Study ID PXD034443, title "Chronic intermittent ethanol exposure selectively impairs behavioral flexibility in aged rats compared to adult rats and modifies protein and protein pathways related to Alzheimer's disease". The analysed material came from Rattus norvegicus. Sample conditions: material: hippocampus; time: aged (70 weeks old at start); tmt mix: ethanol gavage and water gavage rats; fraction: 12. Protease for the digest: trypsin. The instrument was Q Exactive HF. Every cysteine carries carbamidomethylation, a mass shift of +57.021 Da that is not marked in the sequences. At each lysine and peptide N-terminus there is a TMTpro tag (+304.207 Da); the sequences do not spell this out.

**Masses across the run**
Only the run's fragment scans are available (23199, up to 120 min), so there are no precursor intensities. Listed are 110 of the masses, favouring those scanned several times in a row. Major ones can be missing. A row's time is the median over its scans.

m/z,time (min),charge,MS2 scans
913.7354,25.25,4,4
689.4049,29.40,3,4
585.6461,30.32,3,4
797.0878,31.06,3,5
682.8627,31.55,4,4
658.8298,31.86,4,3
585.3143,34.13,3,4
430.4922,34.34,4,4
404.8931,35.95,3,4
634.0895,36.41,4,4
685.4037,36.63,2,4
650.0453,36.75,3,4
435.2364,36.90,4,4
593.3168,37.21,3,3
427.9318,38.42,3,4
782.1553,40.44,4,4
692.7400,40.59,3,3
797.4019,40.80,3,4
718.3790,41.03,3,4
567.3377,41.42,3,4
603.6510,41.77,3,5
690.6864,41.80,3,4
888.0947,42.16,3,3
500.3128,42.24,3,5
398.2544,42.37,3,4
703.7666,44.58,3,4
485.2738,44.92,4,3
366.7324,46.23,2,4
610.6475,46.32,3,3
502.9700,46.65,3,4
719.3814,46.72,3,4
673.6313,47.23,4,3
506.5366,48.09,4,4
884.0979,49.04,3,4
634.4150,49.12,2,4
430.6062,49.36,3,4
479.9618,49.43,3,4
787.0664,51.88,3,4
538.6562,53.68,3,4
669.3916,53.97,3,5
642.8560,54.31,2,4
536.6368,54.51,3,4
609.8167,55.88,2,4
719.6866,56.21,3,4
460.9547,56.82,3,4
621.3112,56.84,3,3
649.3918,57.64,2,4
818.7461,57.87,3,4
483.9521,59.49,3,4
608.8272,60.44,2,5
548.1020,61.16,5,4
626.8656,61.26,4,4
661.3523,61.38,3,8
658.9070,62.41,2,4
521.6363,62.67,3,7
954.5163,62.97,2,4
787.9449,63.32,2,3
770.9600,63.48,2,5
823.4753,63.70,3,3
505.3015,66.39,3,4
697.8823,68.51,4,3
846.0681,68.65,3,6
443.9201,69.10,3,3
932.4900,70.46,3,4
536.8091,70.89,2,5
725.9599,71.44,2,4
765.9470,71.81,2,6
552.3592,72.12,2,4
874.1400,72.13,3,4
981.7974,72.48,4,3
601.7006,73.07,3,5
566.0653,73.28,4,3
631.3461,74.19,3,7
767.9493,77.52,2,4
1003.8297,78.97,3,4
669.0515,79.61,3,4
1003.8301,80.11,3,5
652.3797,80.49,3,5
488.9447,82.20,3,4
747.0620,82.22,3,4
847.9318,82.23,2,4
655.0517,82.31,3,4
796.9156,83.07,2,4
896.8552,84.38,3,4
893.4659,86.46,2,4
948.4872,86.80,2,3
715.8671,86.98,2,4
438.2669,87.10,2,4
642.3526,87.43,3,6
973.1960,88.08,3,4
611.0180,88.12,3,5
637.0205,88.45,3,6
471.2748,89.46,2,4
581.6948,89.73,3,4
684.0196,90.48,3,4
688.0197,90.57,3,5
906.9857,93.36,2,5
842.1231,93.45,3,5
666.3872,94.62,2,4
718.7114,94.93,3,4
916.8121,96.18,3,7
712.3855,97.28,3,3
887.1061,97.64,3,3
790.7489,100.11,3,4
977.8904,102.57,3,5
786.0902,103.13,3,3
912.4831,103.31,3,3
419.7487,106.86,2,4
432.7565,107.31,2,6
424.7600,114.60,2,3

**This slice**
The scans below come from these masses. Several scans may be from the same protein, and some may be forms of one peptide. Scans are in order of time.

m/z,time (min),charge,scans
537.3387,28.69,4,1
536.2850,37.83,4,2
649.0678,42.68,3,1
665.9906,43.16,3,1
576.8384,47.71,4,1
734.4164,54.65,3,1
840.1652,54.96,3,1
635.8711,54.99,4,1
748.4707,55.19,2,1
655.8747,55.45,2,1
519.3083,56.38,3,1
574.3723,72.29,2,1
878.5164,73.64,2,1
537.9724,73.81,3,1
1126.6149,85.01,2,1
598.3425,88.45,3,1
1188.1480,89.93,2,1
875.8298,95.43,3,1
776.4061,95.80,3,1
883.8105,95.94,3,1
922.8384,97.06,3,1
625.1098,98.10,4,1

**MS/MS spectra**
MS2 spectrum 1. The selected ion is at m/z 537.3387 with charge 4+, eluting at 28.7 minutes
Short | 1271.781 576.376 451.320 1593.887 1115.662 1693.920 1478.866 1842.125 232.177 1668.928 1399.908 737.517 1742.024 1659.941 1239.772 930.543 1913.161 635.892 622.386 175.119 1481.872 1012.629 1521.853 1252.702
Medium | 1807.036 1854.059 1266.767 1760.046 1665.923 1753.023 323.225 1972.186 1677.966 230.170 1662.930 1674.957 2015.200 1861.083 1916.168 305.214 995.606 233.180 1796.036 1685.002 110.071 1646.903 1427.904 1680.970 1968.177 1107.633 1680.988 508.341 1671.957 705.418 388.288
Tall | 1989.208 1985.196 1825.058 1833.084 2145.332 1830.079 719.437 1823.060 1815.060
Peptide candidates: {"KEEKPNGK": "very likely"}
Ion assignments: y(4) at 719.44, cleaved tag at 305.21, b(3) at 995.61, b(4) at 1427.90, y(2) at 508.34, y(7)^2+ at 705.42, y(5)^2+ at 576.38, y(1) at 451.32, a(4) at 1399.91, b(1) at 737.52, y(3) at 622.39

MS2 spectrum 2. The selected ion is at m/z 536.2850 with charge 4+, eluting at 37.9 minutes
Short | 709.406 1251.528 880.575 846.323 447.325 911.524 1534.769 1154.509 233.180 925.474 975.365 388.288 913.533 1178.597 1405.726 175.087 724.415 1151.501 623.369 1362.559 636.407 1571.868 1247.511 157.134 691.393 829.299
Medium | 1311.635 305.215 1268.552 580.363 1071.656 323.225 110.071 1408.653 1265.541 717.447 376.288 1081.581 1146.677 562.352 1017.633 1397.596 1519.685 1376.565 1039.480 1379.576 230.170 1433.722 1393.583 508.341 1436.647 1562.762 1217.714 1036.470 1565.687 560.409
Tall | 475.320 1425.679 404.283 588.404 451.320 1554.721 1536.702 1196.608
Peptide candidates: {"VALENDDRSEEEK": "near certain"}
Ion assignments: b(2) at 475.32, y(9) at 1425.68, b(1) at 404.28, b(3) at 588.40, y(1) at 451.32, y(10) at 1554.72, y(10)-H2O at 1536.70, y(7) at 1196.61, y(8) at 1311.64, cleaved tag at 305.22, y(2) at 580.36, y(9)-NH3 at 1408.65, b(4) at 717.45, a(1) at 376.29, y(6) at 1081.58, y(2)-H2O at 562.35, b(10) at 1433.72, b(11) at 1562.76, a(3) at 560.41, y(3) at 709.41, a(2) at 447.33, a(11) at 1534.77, y(5) at 925.47, y(7)-H2O at 1178.60, a(10) at 1405.73, y(3)-H2O at 691.39

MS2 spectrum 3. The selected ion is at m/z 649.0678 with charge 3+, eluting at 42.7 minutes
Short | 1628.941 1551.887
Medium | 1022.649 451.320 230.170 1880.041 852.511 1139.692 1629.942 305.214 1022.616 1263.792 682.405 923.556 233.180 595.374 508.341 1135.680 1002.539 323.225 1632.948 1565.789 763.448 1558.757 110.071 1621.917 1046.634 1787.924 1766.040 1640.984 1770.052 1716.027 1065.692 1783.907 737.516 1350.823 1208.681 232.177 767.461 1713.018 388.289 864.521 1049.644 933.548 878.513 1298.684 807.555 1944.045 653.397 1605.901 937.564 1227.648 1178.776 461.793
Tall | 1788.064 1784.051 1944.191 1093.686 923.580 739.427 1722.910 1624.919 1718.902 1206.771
Peptide candidates: {"KADVALGSSGK": "near certain"}
Ion assignments: b(5) at 1093.69, b(3) at 923.58, y(5) at 739.43, b(6) at 1206.77, b(4) at 1022.65, y(1) at 451.32, y(6) at 852.51, cleaved tag at 305.21, y(8) at 1022.62, b(7) at 1263.79, y(4) at 682.41, y(7) at 923.56, y(3) at 595.37, y(2) at 508.34, a(5) at 1065.69, b(1) at 737.52, b(8) at 1350.82, y(10) at 1208.68, a(6) at 1178.78

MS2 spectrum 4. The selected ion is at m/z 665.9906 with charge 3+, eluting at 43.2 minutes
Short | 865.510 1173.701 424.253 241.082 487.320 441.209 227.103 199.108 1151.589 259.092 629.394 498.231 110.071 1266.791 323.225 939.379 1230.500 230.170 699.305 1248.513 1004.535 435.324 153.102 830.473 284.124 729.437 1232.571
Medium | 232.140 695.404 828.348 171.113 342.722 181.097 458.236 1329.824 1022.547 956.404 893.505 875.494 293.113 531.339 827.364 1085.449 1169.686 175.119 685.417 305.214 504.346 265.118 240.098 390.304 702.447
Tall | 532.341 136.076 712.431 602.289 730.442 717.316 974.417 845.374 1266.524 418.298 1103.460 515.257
Peptide candidates: {"LNPTYEEQDSGPEGR": "near certain"}
Ion assignments: b(2) at 532.34, imm(Y) at 136.08, b(4)-H2O at 712.43, y(6) at 602.29, b(4) at 730.44, y(7) at 717.32, y(9) at 974.42, y(8) at 845.37, y(11) at 1266.52, b(1) at 418.30, y(10) at 1103.46, y(5) at 515.26, y(2) at 232.14, y(8)-NH3 at 828.35, int. PT-CO at 171.11, y(3)^2+ at 181.10, y(4) at 458.24, b(6) at 1022.55, y(9)-H2O at 956.40, b(5) at 893.51, b(5)-H2O at 875.49, int. YE at 293.11, y(8)-H2O at 827.36, y(10)-H2O at 1085.45, y(1) at 175.12, cleaved tag at 305.21, a(2) at 504.35, int. TY at 265.12, a(1) at 390.30, a(4) at 702.45, a(5) at 865.51, int. EE-H2O at 241.08, y(4)-NH3 at 441.21, int. PE at 227.10, int. PT at 199.11, b(7) at 1151.59, int. EE at 259.09, b(3) at 629.39, y(5)-NH3 at 498.23, y(7)-H2O at 699.31, y(11)-H2O at 1248.51, b(6)-H2O at 1004.54, int. GPE at 284.12

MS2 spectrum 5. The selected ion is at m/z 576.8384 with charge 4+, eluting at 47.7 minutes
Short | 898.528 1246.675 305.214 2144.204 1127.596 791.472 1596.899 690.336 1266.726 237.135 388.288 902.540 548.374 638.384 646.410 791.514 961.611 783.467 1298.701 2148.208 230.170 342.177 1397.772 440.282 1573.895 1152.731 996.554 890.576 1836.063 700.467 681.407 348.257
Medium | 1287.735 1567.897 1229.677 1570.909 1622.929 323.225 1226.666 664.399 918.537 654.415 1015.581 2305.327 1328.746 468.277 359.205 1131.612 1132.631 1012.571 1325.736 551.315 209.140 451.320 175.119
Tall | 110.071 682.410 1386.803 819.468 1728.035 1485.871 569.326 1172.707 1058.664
Peptide candidates: {"YTLHVVDNPAVKPSR": "near certain"}
Ion assignments: imm(H) at 110.07, b(3) at 682.41, y(10) at 1386.80, b(4) at 819.47, y(11) at 1485.87, b(2) at 569.33, y(8) at 1172.71, y(7) at 1058.66, y(9) at 1287.74, y(12) at 1622.93, b(3)-H2O at 664.40, b(5) at 918.54, a(3) at 654.42, b(1) at 468.28, y(3) at 359.21, b(7) at 1132.63, b(2)-H2O at 551.32, int. HV-CO at 209.14, y(1) at 175.12, b(8) at 1246.68, cleaved tag at 305.21, a(4) at 791.47, int. HV at 237.14, y(6) at 961.61, y(3)-NH3 at 342.18, a(1) at 440.28, y(5) at 890.58, int. PAVK at 700.47

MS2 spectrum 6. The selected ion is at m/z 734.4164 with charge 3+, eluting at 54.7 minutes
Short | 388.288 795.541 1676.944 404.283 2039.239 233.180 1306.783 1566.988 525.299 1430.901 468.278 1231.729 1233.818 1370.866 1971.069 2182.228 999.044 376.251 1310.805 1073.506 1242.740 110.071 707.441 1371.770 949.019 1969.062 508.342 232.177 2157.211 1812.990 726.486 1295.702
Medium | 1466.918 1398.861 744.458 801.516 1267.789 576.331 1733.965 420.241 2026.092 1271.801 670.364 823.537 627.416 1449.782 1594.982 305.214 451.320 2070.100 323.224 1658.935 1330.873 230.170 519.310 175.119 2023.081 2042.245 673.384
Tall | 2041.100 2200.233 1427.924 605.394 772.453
Peptide candidates: {"YGPLPGPAASRPVTSGLTR": "likely"}
Ion assignments: y(18) at 1733.97, y(15)-NH3 at 1449.78, cleaved tag at 305.21, y(17)-H2O at 1658.94, y(1) at 175.12, y(17) at 1676.94, b(2) at 525.30, b(1) at 468.28, b(11) at 1371.77, b(16) at 1812.99, y(13)-NH3 at 1295.70
Probable second peptide in the scan: DVGPVPPKPVPGK/3 at m/z 733.79, with y(1) at 451.32, y(2) at 508.34, b(2) at 519.31, b(3) at 576.33, y(3) at 605.39, b(4) at 673.38, b(5) at 772.45, y(5) at 801.52, y(6) at 1233.82, y(7) at 1330.87, b(8) at 1398.86, y(8) at 1427.92, b(10) at 1594.98

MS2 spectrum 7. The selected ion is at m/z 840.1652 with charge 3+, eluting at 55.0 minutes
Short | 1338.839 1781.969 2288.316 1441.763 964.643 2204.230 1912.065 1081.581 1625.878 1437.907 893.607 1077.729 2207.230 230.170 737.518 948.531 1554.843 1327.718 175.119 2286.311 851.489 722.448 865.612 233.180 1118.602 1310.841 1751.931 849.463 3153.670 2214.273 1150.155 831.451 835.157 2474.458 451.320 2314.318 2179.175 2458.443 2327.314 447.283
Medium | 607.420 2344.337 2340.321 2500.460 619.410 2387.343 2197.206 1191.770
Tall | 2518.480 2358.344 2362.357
Peptide candidates: {"KGVAINFVTEEDKR": "near certain"}
Ion assignments: precursor at 2518.48, y(2) at 607.42, b(6) at 1191.77, b(7) at 1338.84, y(13) at 1781.97, y(9) at 1441.76, b(4) at 964.64, b(12) at 1912.07, y(6) at 1081.58, y(11) at 1625.88, b(8) at 1437.91, b(3) at 893.61, b(5) at 1077.73, b(1) at 737.52, y(10) at 1554.84, y(8) at 1327.72, y(1) at 175.12, y(4) at 851.49, y(3) at 722.45, a(3) at 865.61, a(7) at 1310.84

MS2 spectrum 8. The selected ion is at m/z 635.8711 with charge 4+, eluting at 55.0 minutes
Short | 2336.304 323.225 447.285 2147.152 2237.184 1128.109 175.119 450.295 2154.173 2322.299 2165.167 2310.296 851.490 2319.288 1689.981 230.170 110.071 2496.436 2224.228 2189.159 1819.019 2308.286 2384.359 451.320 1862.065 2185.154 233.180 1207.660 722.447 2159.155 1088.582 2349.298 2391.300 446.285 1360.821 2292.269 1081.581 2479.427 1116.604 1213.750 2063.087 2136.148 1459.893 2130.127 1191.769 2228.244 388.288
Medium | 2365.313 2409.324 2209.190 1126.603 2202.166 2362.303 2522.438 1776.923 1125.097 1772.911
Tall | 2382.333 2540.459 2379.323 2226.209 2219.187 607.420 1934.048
Peptide candidates: no peptide assigned

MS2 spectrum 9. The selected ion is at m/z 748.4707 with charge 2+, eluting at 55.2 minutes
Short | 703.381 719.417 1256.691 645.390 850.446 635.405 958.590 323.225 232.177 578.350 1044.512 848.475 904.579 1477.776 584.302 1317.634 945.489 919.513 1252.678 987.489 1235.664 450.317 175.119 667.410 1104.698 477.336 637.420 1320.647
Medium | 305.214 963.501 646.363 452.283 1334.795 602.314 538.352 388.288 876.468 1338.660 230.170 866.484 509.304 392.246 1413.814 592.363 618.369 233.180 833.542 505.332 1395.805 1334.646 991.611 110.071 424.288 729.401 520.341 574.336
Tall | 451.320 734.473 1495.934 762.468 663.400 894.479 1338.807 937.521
Peptide candidates: {"SISAVPVSK": "near certain"}
Ion assignments: y(1) at 451.32, y(4) at 734.47, precursor at 1495.93, b(5) at 762.47, b(4) at 663.40, cleaved tag at 305.21, y(2) at 538.35, b(1) at 392.25, b(3) at 592.36, y(5) at 833.54, b(2) at 505.33, y(7) at 991.61, y(2)-H2O at 520.34, b(4)-H2O at 645.39, a(4) at 635.41, b(7) at 958.59, y(6) at 904.58, y(8) at 1104.70, a(2) at 477.34, y(3) at 637.42

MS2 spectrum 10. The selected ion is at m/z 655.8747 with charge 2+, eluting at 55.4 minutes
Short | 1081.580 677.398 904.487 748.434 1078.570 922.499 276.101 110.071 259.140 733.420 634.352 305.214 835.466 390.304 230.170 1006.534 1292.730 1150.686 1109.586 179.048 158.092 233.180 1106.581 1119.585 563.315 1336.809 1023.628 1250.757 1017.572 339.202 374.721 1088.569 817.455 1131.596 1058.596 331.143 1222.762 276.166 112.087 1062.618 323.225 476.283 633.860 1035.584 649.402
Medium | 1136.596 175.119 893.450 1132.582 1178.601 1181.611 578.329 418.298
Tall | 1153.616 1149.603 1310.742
Peptide candidates: {"LCVASSLTR": "near certain"}
Ion assignments: precursor at 1310.74, y(1) at 175.12, y(8) at 893.45, b(2) at 578.33, b(1) at 418.30, b(3) at 677.40, b(6)-H2O at 904.49, b(4) at 748.43, b(6) at 922.50, y(2)-NH3 at 259.14, y(7) at 733.42, y(6) at 634.35, cleaved tag at 305.21, b(5) at 835.47, a(1) at 390.30, y(1)-NH3 at 158.09, y(5) at 563.32, b(7)-H2O at 1017.57, b(5)-H2O at 817.46, y(2) at 276.17, imm(R-NH3) at 112.09, y(4) at 476.28, b(7) at 1035.58, a(3) at 649.40

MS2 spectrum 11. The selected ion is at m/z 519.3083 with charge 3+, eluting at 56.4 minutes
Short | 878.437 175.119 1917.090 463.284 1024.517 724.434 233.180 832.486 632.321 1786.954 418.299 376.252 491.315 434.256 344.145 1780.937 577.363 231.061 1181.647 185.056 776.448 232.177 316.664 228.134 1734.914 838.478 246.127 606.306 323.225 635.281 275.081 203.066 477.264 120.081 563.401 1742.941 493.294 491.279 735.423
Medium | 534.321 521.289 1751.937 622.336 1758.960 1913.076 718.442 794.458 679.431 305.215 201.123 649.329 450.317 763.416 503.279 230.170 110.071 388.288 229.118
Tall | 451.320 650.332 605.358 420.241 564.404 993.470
Peptide candidates: {"ASAALNCLK": "near certain"}
Ion assignments: y(1) at 451.32, b(4) at 605.36, y(2) at 564.40, b(3) at 534.32, b(5) at 718.44, cleaved tag at 305.22, b(2) at 463.28, y(3) at 724.43, b(6) at 832.49, b(1) at 376.25, a(4) at 577.36, y(4) at 838.48
Probable second peptide in the scan: DTEIDDLK/3 at m/z 519.63, with b(2) at 521.29, b(3) at 650.33, y(3) at 679.43, b(4) at 763.42, y(4) at 794.46, b(5) at 878.44, b(6) at 993.47

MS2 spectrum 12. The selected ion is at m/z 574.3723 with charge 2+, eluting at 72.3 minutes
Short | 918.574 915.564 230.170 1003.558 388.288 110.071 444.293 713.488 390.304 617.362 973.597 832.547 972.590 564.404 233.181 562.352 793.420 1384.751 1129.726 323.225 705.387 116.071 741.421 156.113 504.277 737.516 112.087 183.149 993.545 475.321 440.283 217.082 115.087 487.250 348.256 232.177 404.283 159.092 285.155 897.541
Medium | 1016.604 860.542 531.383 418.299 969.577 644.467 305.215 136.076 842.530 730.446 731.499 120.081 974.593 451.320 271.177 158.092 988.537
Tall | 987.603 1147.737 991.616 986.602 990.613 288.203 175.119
Peptide candidates: {"LIISELR": "toss-up", "LLLSELR": "toss-up"}
Ion assignments for the first candidate: precursor at 1147.74, y(2) at 288.20, y(1) at 175.12, b(5) at 860.54, b(2) at 531.38, b(1) at 418.30, b(3) at 644.47, cleaved tag at 305.22, b(5)-H2O at 842.53, y(6) at 730.45, b(4) at 731.50, y(2)-NH3 at 271.18, y(1)-NH3 at 158.09, b(4)-H2O at 713.49, a(1) at 390.30, y(5) at 617.36, a(5) at 832.55, y(4) at 504.28, imm(R-NH3) at 112.09, y(4)-NH3 at 487.25

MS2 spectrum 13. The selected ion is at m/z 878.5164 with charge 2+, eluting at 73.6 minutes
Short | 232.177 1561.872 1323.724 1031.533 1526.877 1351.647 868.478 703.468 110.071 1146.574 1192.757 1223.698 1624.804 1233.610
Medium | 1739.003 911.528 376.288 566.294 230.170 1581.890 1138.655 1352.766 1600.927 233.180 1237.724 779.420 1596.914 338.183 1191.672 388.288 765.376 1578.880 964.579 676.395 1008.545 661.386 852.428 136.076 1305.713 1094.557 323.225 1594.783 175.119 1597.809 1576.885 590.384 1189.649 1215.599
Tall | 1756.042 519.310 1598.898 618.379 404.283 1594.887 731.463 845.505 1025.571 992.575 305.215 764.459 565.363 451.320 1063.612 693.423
Peptide candidates: {"VDVINFAQNK": "near certain"}
Ion assignments: b(2) at 519.31, b(3) at 618.38, b(1) at 404.28, b(4) at 731.46, b(5) at 845.51, y(6) at 1025.57, b(6) at 992.58, cleaved tag at 305.22, y(4) at 764.46, y(2) at 565.36, y(1) at 451.32, b(7) at 1063.61, y(3) at 693.42, y(5) at 911.53, a(1) at 376.29, y(7) at 1138.66, y(8) at 1237.72, b(8) at 1191.67, a(6) at 964.58, y(3)-NH3 at 676.40, y(6)-NH3 at 1008.55, b(9) at 1305.71, a(3) at 590.38, a(4) at 703.47

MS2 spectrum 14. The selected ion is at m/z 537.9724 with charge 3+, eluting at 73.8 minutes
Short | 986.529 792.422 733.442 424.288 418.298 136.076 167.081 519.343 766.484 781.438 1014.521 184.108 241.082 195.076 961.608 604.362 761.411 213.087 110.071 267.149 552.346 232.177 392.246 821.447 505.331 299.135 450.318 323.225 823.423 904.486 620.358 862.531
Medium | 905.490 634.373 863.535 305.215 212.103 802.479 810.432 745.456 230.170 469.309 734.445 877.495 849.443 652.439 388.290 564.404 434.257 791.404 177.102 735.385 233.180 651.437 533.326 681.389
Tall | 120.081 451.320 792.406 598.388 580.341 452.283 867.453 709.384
Peptide candidates: {"FQETGFFK": "near certain"}
Ion assignments: imm(F) at 120.08, y(1) at 451.32, y(2) at 598.39, b(2) at 580.34, b(1) at 452.28, b(5) at 867.45, b(3) at 709.38, cleaved tag at 305.22, y(4) at 802.48, b(4) at 810.43, y(3) at 745.46, b(5)-H2O at 849.44, a(3) at 681.39, a(6) at 986.53, b(4)-H2O at 792.42, a(1) at 424.29, b(6) at 1014.52, a(2) at 552.35

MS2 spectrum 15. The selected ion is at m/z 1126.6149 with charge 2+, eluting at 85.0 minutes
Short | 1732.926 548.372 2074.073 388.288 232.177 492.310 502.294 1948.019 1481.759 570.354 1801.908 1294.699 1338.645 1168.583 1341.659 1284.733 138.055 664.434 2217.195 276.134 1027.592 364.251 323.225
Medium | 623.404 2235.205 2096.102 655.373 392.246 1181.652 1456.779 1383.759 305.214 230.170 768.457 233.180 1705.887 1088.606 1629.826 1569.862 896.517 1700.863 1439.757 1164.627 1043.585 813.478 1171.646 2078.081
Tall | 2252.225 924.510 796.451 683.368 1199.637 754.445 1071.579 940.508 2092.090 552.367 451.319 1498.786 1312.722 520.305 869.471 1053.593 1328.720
Peptide candidates: {"SQYLQFQLADMATK": "near certain"}
Ion assignments: precursor at 2252.23, b(5) at 924.51, b(4) at 796.45, b(3) at 683.37, b(7) at 1199.64, y(4) at 754.45, b(6) at 1071.58, y(6) at 940.51, y(2) at 552.37, y(1) at 451.32, b(10) at 1498.79, b(8) at 1312.72, b(2) at 520.31, y(5) at 869.47, y(7) at 1053.59, y(9) at 1328.72, y(3) at 623.40, a(3) at 655.37, b(1) at 392.25, y(8) at 1181.65, y(10) at 1456.78, b(9) at 1383.76, cleaved tag at 305.21, a(4) at 768.46, b(11) at 1629.83, y(11) at 1569.86, a(5) at 896.52, b(12) at 1700.86, y(10)-NH3 at 1439.76, y(8)-NH3 at 1164.63, a(6) at 1043.59, a(7) at 1171.65, y(12) at 1732.93, a(2) at 492.31, b(2)-H2O at 502.29, b(10)-NH3 at 1481.76, b(13) at 1801.91, a(8) at 1284.73, int. QF at 276.13, a(1) at 364.25

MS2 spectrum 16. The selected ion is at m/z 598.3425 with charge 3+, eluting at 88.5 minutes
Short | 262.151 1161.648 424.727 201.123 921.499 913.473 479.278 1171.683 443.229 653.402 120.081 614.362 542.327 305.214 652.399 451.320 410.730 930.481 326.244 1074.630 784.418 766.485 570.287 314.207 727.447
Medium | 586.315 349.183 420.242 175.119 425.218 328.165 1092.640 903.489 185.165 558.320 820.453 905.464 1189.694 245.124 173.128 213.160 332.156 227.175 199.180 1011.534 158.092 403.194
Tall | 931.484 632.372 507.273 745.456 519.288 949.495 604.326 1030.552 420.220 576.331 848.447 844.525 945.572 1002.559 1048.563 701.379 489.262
Peptide candidates: {"DSPPFTVILVASSR": "near certain"}
Ion assignments: b(6)-H2O at 931.48, y(6) at 632.37, b(2) at 507.27, y(7) at 745.46, y(5) at 519.29, b(6) at 949.50, b(3) at 604.33, b(7)-H2O at 1030.55, y(4) at 420.22, a(3) at 576.33, b(5) at 848.45, y(8) at 844.53, y(9) at 945.57, b(7) at 1048.56, b(4) at 701.38, b(2)-H2O at 489.26, b(3)-H2O at 586.32, y(3) at 349.18, b(1) at 420.24, y(1) at 175.12, y(10) at 1092.64, int. VI-CO at 185.17, a(5) at 820.45, y(11) at 1189.69, y(2)-NH3 at 245.12, int. TV-CO at 173.13, int. VI at 213.16, y(3)-NH3 at 332.16, int. IL at 227.18, int. IL-CO at 199.18, y(1)-NH3 at 158.09, y(4)-NH3 at 403.19, y(2) at 262.15, b(8) at 1161.65, int. TV at 201.12, a(6) at 921.50, a(2) at 479.28, y(11)-H2O at 1171.68, int. PPFT at 443.23, imm(F) at 120.08, y(6)-H2O at 614.36, cleaved tag at 305.21, int. VIL at 326.24, y(10)-H2O at 1074.63, int. TVI at 314.21, y(7)-H2O at 727.45

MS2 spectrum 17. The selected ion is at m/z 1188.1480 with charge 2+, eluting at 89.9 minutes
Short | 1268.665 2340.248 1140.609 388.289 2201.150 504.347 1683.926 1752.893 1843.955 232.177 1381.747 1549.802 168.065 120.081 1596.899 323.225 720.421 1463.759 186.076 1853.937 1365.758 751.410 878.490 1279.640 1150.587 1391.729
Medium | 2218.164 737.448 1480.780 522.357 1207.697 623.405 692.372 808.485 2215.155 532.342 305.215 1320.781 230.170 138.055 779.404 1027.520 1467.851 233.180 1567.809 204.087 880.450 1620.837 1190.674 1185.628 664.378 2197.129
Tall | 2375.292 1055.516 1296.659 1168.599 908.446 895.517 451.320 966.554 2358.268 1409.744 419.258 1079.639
Peptide candidates: {"NLCSEFLQLASANTAK": "near certain"}
Ion assignments: precursor at 2375.29, b(6) at 1055.52, b(8) at 1296.66, b(7) at 1168.60, b(5) at 908.45, y(6) at 895.52, y(1) at 451.32, y(7) at 966.55, b(9) at 1409.74, b(1) at 419.26, y(8) at 1079.64, y(4) at 737.45, b(10) at 1480.78, y(2) at 522.36, y(9) at 1207.70, y(3) at 623.41, b(3) at 692.37, y(5) at 808.49, b(2) at 532.34, cleaved tag at 305.22, y(10) at 1320.78, b(4) at 779.40, a(6) at 1027.52, y(11) at 1467.85, b(11) at 1567.81, a(5) at 880.45, b(12)-H2O at 1620.84, y(9)-NH3 at 1190.67, a(3) at 664.38, a(8) at 1268.67, a(7) at 1140.61, a(2) at 504.35, y(13) at 1683.93, b(13) at 1752.89, y(14) at 1843.96, a(9) at 1381.75, b(11)-H2O at 1549.80, imm(F) at 120.08, y(12) at 1596.90, y(4)-NH3 at 720.42, b(10)-NH3 at 1463.76, b(14) at 1853.94, a(4) at 751.41, y(6)-NH3 at 878.49, b(8)-NH3 at 1279.64, b(7)-H2O at 1150.59, b(9)-H2O at 1391.73

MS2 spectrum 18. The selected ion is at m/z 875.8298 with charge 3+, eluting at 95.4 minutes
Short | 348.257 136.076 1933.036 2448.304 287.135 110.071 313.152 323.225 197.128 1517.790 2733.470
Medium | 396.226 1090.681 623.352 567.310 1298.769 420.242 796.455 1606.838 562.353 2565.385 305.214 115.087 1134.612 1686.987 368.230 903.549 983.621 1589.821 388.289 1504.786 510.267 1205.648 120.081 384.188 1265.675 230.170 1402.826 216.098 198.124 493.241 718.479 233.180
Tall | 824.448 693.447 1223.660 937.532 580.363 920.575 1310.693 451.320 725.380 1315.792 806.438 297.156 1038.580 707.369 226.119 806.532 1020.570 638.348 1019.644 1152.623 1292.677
Peptide candidates: {"DFASVLTNASPQAVNLLEK": "near certain"}
Ion assignments: b(5) at 824.45, y(3) at 693.45, b(9) at 1223.66, b(6) at 937.53, y(2) at 580.36, y(5) at 920.58, b(10) at 1310.69, y(1) at 451.32, b(4) at 725.38, y(9) at 1315.79, b(5)-H2O at 806.44, int. PQA at 297.16, b(7) at 1038.58, b(4)-H2O at 707.37, int. PQ at 226.12, y(4) at 806.53, b(7)-H2O at 1020.57, b(3) at 638.35, y(6) at 1019.64, b(8) at 1152.62, b(10)-H2O at 1292.68, int. PQAV at 396.23, y(7) at 1090.68, int. PQAVNL at 623.35, b(2) at 567.31, y(9)-NH3 at 1298.77, b(1) at 420.24, a(5) at 796.46, b(13) at 1606.84, y(2)-H2O at 562.35, cleaved tag at 305.21, b(8)-H2O at 1134.61, y(5)-NH3 at 903.55, b(13)-NH3 at 1589.82, int. PQAVN at 510.27, b(9)-H2O at 1205.65, imm(F) at 120.08, int. ASPQ at 384.19, y(10) at 1402.83, int. TN at 216.10, int. PQ-CO at 198.12, b(16) at 1933.04, int. TNA at 287.14, int. SPQ at 313.15, b(12)-H2O at 1517.79

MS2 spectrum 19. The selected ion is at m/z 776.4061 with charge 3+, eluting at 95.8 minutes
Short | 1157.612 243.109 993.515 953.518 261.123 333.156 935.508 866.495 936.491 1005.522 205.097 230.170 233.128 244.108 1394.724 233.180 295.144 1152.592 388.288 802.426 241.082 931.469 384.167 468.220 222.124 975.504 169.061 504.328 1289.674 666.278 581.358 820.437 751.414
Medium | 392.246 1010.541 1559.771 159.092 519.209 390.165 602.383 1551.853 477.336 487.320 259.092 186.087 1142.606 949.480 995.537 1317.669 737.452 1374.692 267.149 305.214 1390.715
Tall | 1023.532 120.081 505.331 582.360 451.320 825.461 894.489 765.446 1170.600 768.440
Peptide candidates: {"SIPYEEFFGQGWMK": "near certain"}
Ion assignments: b(6) at 1023.53, imm(F) at 120.08, b(2) at 505.33, y(2) at 582.36, y(1) at 451.32, y(4) at 825.46, b(5) at 894.49, b(4) at 765.45, b(7) at 1170.60, y(3) at 768.44, b(1) at 392.25, y(6) at 1010.54, b(11) at 1559.77, imm(W) at 159.09, int. PYEE at 519.21, int. PYE at 390.17, b(3) at 602.38, a(2) at 477.34, b(2)-H2O at 487.32, int. EE at 259.09, int. GQ at 186.09, a(7) at 1142.61, a(6) at 995.54, b(8) at 1317.67, a(4) at 737.45, b(9) at 1374.69, int. FF-CO at 267.15, cleaved tag at 305.21, y(7) at 1157.61, int. GQG at 243.11, y(6)-NH3 at 993.52, y(5) at 953.52, int. PY at 261.12, int. FGQ at 333.16, a(5) at 866.50, y(5)-NH3 at 936.49, b(6)-H2O at 1005.52, int. FG at 205.10, int. PY-CO at 233.13, int. GW at 244.11, int. FF at 295.14, b(7)-H2O at 1152.59, int. EE-H2O at 241.08, a(8) at 1289.67, int. PYEEF at 666.28, y(3)-NH3 at 751.41

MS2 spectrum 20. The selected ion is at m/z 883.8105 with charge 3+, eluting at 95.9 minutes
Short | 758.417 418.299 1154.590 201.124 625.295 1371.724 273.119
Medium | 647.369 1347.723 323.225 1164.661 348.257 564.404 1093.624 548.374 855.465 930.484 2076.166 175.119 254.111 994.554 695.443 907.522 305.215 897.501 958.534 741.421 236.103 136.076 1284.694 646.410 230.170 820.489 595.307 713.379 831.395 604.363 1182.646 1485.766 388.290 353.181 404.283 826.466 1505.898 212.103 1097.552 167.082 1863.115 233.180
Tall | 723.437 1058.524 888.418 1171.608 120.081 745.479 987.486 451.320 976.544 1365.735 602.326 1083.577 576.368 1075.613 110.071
Peptide candidates: {"ASLFPSSVANSLIAVGNDGLQER": "near certain"}
Ion assignments: b(4) at 723.44, y(10) at 1058.52, y(8) at 888.42, y(11) at 1171.61, imm(F) at 120.08, y(9) at 987.49, b(7)-H2O at 976.54, b(11) at 1365.74, y(5) at 602.33, b(3) at 576.37, b(8)-H2O at 1075.61, b(11)-H2O at 1347.72, b(9) at 1164.66, a(1) at 348.26, b(8) at 1093.62, a(3) at 548.37, y(1) at 175.12, b(7) at 994.55, a(4) at 695.44, b(6) at 907.52, cleaved tag at 305.22, y(12) at 1284.69, b(5) at 820.49, y(7) at 831.40, y(14) at 1485.77, y(11)-NH3 at 1154.59, int. SL at 201.12, y(13) at 1371.72, int. ANS at 273.12

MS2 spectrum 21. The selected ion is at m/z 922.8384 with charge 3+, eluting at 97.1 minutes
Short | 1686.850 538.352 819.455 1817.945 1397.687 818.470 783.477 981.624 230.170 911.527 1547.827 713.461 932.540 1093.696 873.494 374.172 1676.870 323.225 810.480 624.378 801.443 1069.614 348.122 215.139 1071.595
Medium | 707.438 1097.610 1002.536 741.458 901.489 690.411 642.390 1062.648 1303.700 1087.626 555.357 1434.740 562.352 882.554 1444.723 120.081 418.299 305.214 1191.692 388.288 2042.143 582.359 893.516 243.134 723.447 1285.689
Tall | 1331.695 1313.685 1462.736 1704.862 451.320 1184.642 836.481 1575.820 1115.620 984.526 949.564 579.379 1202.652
Peptide candidates: {"LHSVCTLSEMLEILEQQK": "near certain"}
Ion assignments: b(9) at 1331.70, b(9)-H2O at 1313.69, b(10) at 1462.74, b(12) at 1704.86, y(1) at 451.32, b(8)-H2O at 1184.64, y(4) at 836.48, b(11) at 1575.82, b(7) at 1115.62, b(6)-H2O at 984.53, y(5) at 949.56, y(2) at 579.38, b(8) at 1202.65, y(3) at 707.44, b(7)-H2O at 1097.61, b(6) at 1002.54, b(4) at 741.46, b(5) at 901.49, y(3)-NH3 at 690.41, b(3) at 642.39, y(6) at 1062.65, a(9) at 1303.70, a(7) at 1087.63, b(2) at 555.36, a(10) at 1434.74, y(2)-NH3 at 562.35, b(10)-H2O at 1444.72, b(1) at 418.30, cleaved tag at 305.21, y(7) at 1191.69, int. LE at 243.13, b(4)-H2O at 723.45, b(12)-H2O at 1686.85, y(4)-NH3 at 819.46, b(13) at 1817.95, y(4)-H2O at 818.47, y(10)-NH3 at 1547.83, a(4) at 713.46, y(5)-NH3 at 932.54, a(5) at 873.49, int. EML at 374.17, a(12) at 1676.87, b(3)-H2O at 624.38, int. SEM at 348.12, int. TL at 215.14

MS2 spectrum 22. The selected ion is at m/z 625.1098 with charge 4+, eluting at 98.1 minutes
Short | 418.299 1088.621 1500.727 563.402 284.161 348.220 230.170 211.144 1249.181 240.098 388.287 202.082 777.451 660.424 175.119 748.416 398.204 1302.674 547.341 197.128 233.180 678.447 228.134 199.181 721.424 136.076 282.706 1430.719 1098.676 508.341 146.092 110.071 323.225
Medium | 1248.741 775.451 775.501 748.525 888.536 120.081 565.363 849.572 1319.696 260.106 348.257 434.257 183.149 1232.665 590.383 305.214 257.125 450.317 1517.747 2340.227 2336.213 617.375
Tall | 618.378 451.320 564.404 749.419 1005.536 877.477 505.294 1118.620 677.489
Peptide candidates: {"EALMQQLNSESLTALLK": "near certain"}
Ion assignments: b(3) at 618.38, y(1) at 451.32, y(2) at 564.40, b(4) at 749.42, b(6) at 1005.54, b(5) at 877.48, b(2) at 505.29, b(7) at 1118.62, y(3) at 677.49, y(9)-NH3 at 1248.74, y(4) at 748.53, y(5) at 849.57, b(9) at 1319.70, int. MQ at 260.11, b(1) at 434.26, b(8) at 1232.67, a(3) at 590.38, cleaved tag at 305.21, int. QQ at 257.13, b(11)-H2O at 1517.75, int. NS at 202.08, b(9)-NH3 at 1302.67, int. LN at 228.13, a(4) at 721.42, y(2)^2+ at 282.71, b(10)-H2O at 1430.72

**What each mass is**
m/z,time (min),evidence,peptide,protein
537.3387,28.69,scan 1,KEEKPNGK,Rrbp1
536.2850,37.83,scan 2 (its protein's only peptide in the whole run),VALENDDRSEEEK,Atxn2 (rests on one peptide)
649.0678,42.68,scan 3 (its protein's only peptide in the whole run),KADVALGSSGK,Mtcl2 (rests on one peptide)
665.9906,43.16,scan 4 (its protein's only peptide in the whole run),LNPTYEEQDSGPEGR,Sh2d5 (rests on one peptide)
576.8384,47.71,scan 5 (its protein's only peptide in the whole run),YTLHVVDNPAVKPSR,Mettl13 (rests on one peptide)
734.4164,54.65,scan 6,YGPLPGPAASRPVTSGLTR (uncertain),"Sec16a, if the peptide is right"
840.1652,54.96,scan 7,KGVAINFVTEEDKR,Eif4a2
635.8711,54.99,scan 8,unassigned,-
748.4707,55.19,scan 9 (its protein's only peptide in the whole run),SISAVPVSK,Rars2 (rests on one peptide)
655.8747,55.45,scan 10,LCVASSLTR,Rasgrf1
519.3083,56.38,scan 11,ASAALNCLK,Rictor
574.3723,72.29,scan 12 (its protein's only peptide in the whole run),LIISELR (I or L uncertain),Amine oxidase (Q7TP38) (rests on one peptide)
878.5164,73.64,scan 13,VDVINFAQNK,Sec16a
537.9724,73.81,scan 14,FQETGFFK,Stambp
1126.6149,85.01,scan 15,SQYLQFQLADMATK,Acad8
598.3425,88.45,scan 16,DSPPFTVILVASSR,Rasgrf1
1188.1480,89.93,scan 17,NLCSEFLQLASANTAK,Stambp
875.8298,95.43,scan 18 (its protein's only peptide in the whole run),DFASVLTNASPQAVNLLEK,Mapk12 (rests on one peptide)
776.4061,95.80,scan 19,SIPYEEFFGQGWMK,Rasgrf1
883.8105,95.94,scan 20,ASLFPSSVANSLIAVGNDGLQER,Rictor
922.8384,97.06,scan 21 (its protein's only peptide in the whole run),LHSVCTLSEMLEILEQQK,Umps (rests on one peptide)
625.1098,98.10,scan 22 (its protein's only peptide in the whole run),EALMQQLNSESLTALLK,Pex3 (rests on one peptide)

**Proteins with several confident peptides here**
- Scans 10, 16 and 19: 3 peptides of Ras-specific guanine nucleotide-releasing factor 1 (Rasgrf1, P28818). These scans cover residues 554-567, 783-791 and 1027-1040 of its 1244 residues.
- Scans 11 and 20: 2 peptides of RPTOR independent companion of MTOR, complex 2 (Rictor, A0A8I5ZNG4). These scans cover residues 158-180 and 469-477 of its 1733 residues.
- Scans 14 and 17: 2 peptides of STAM-binding protein (Stambp, Q8R424). These scans cover residues 262-277 and 371-378 of its 424 residues.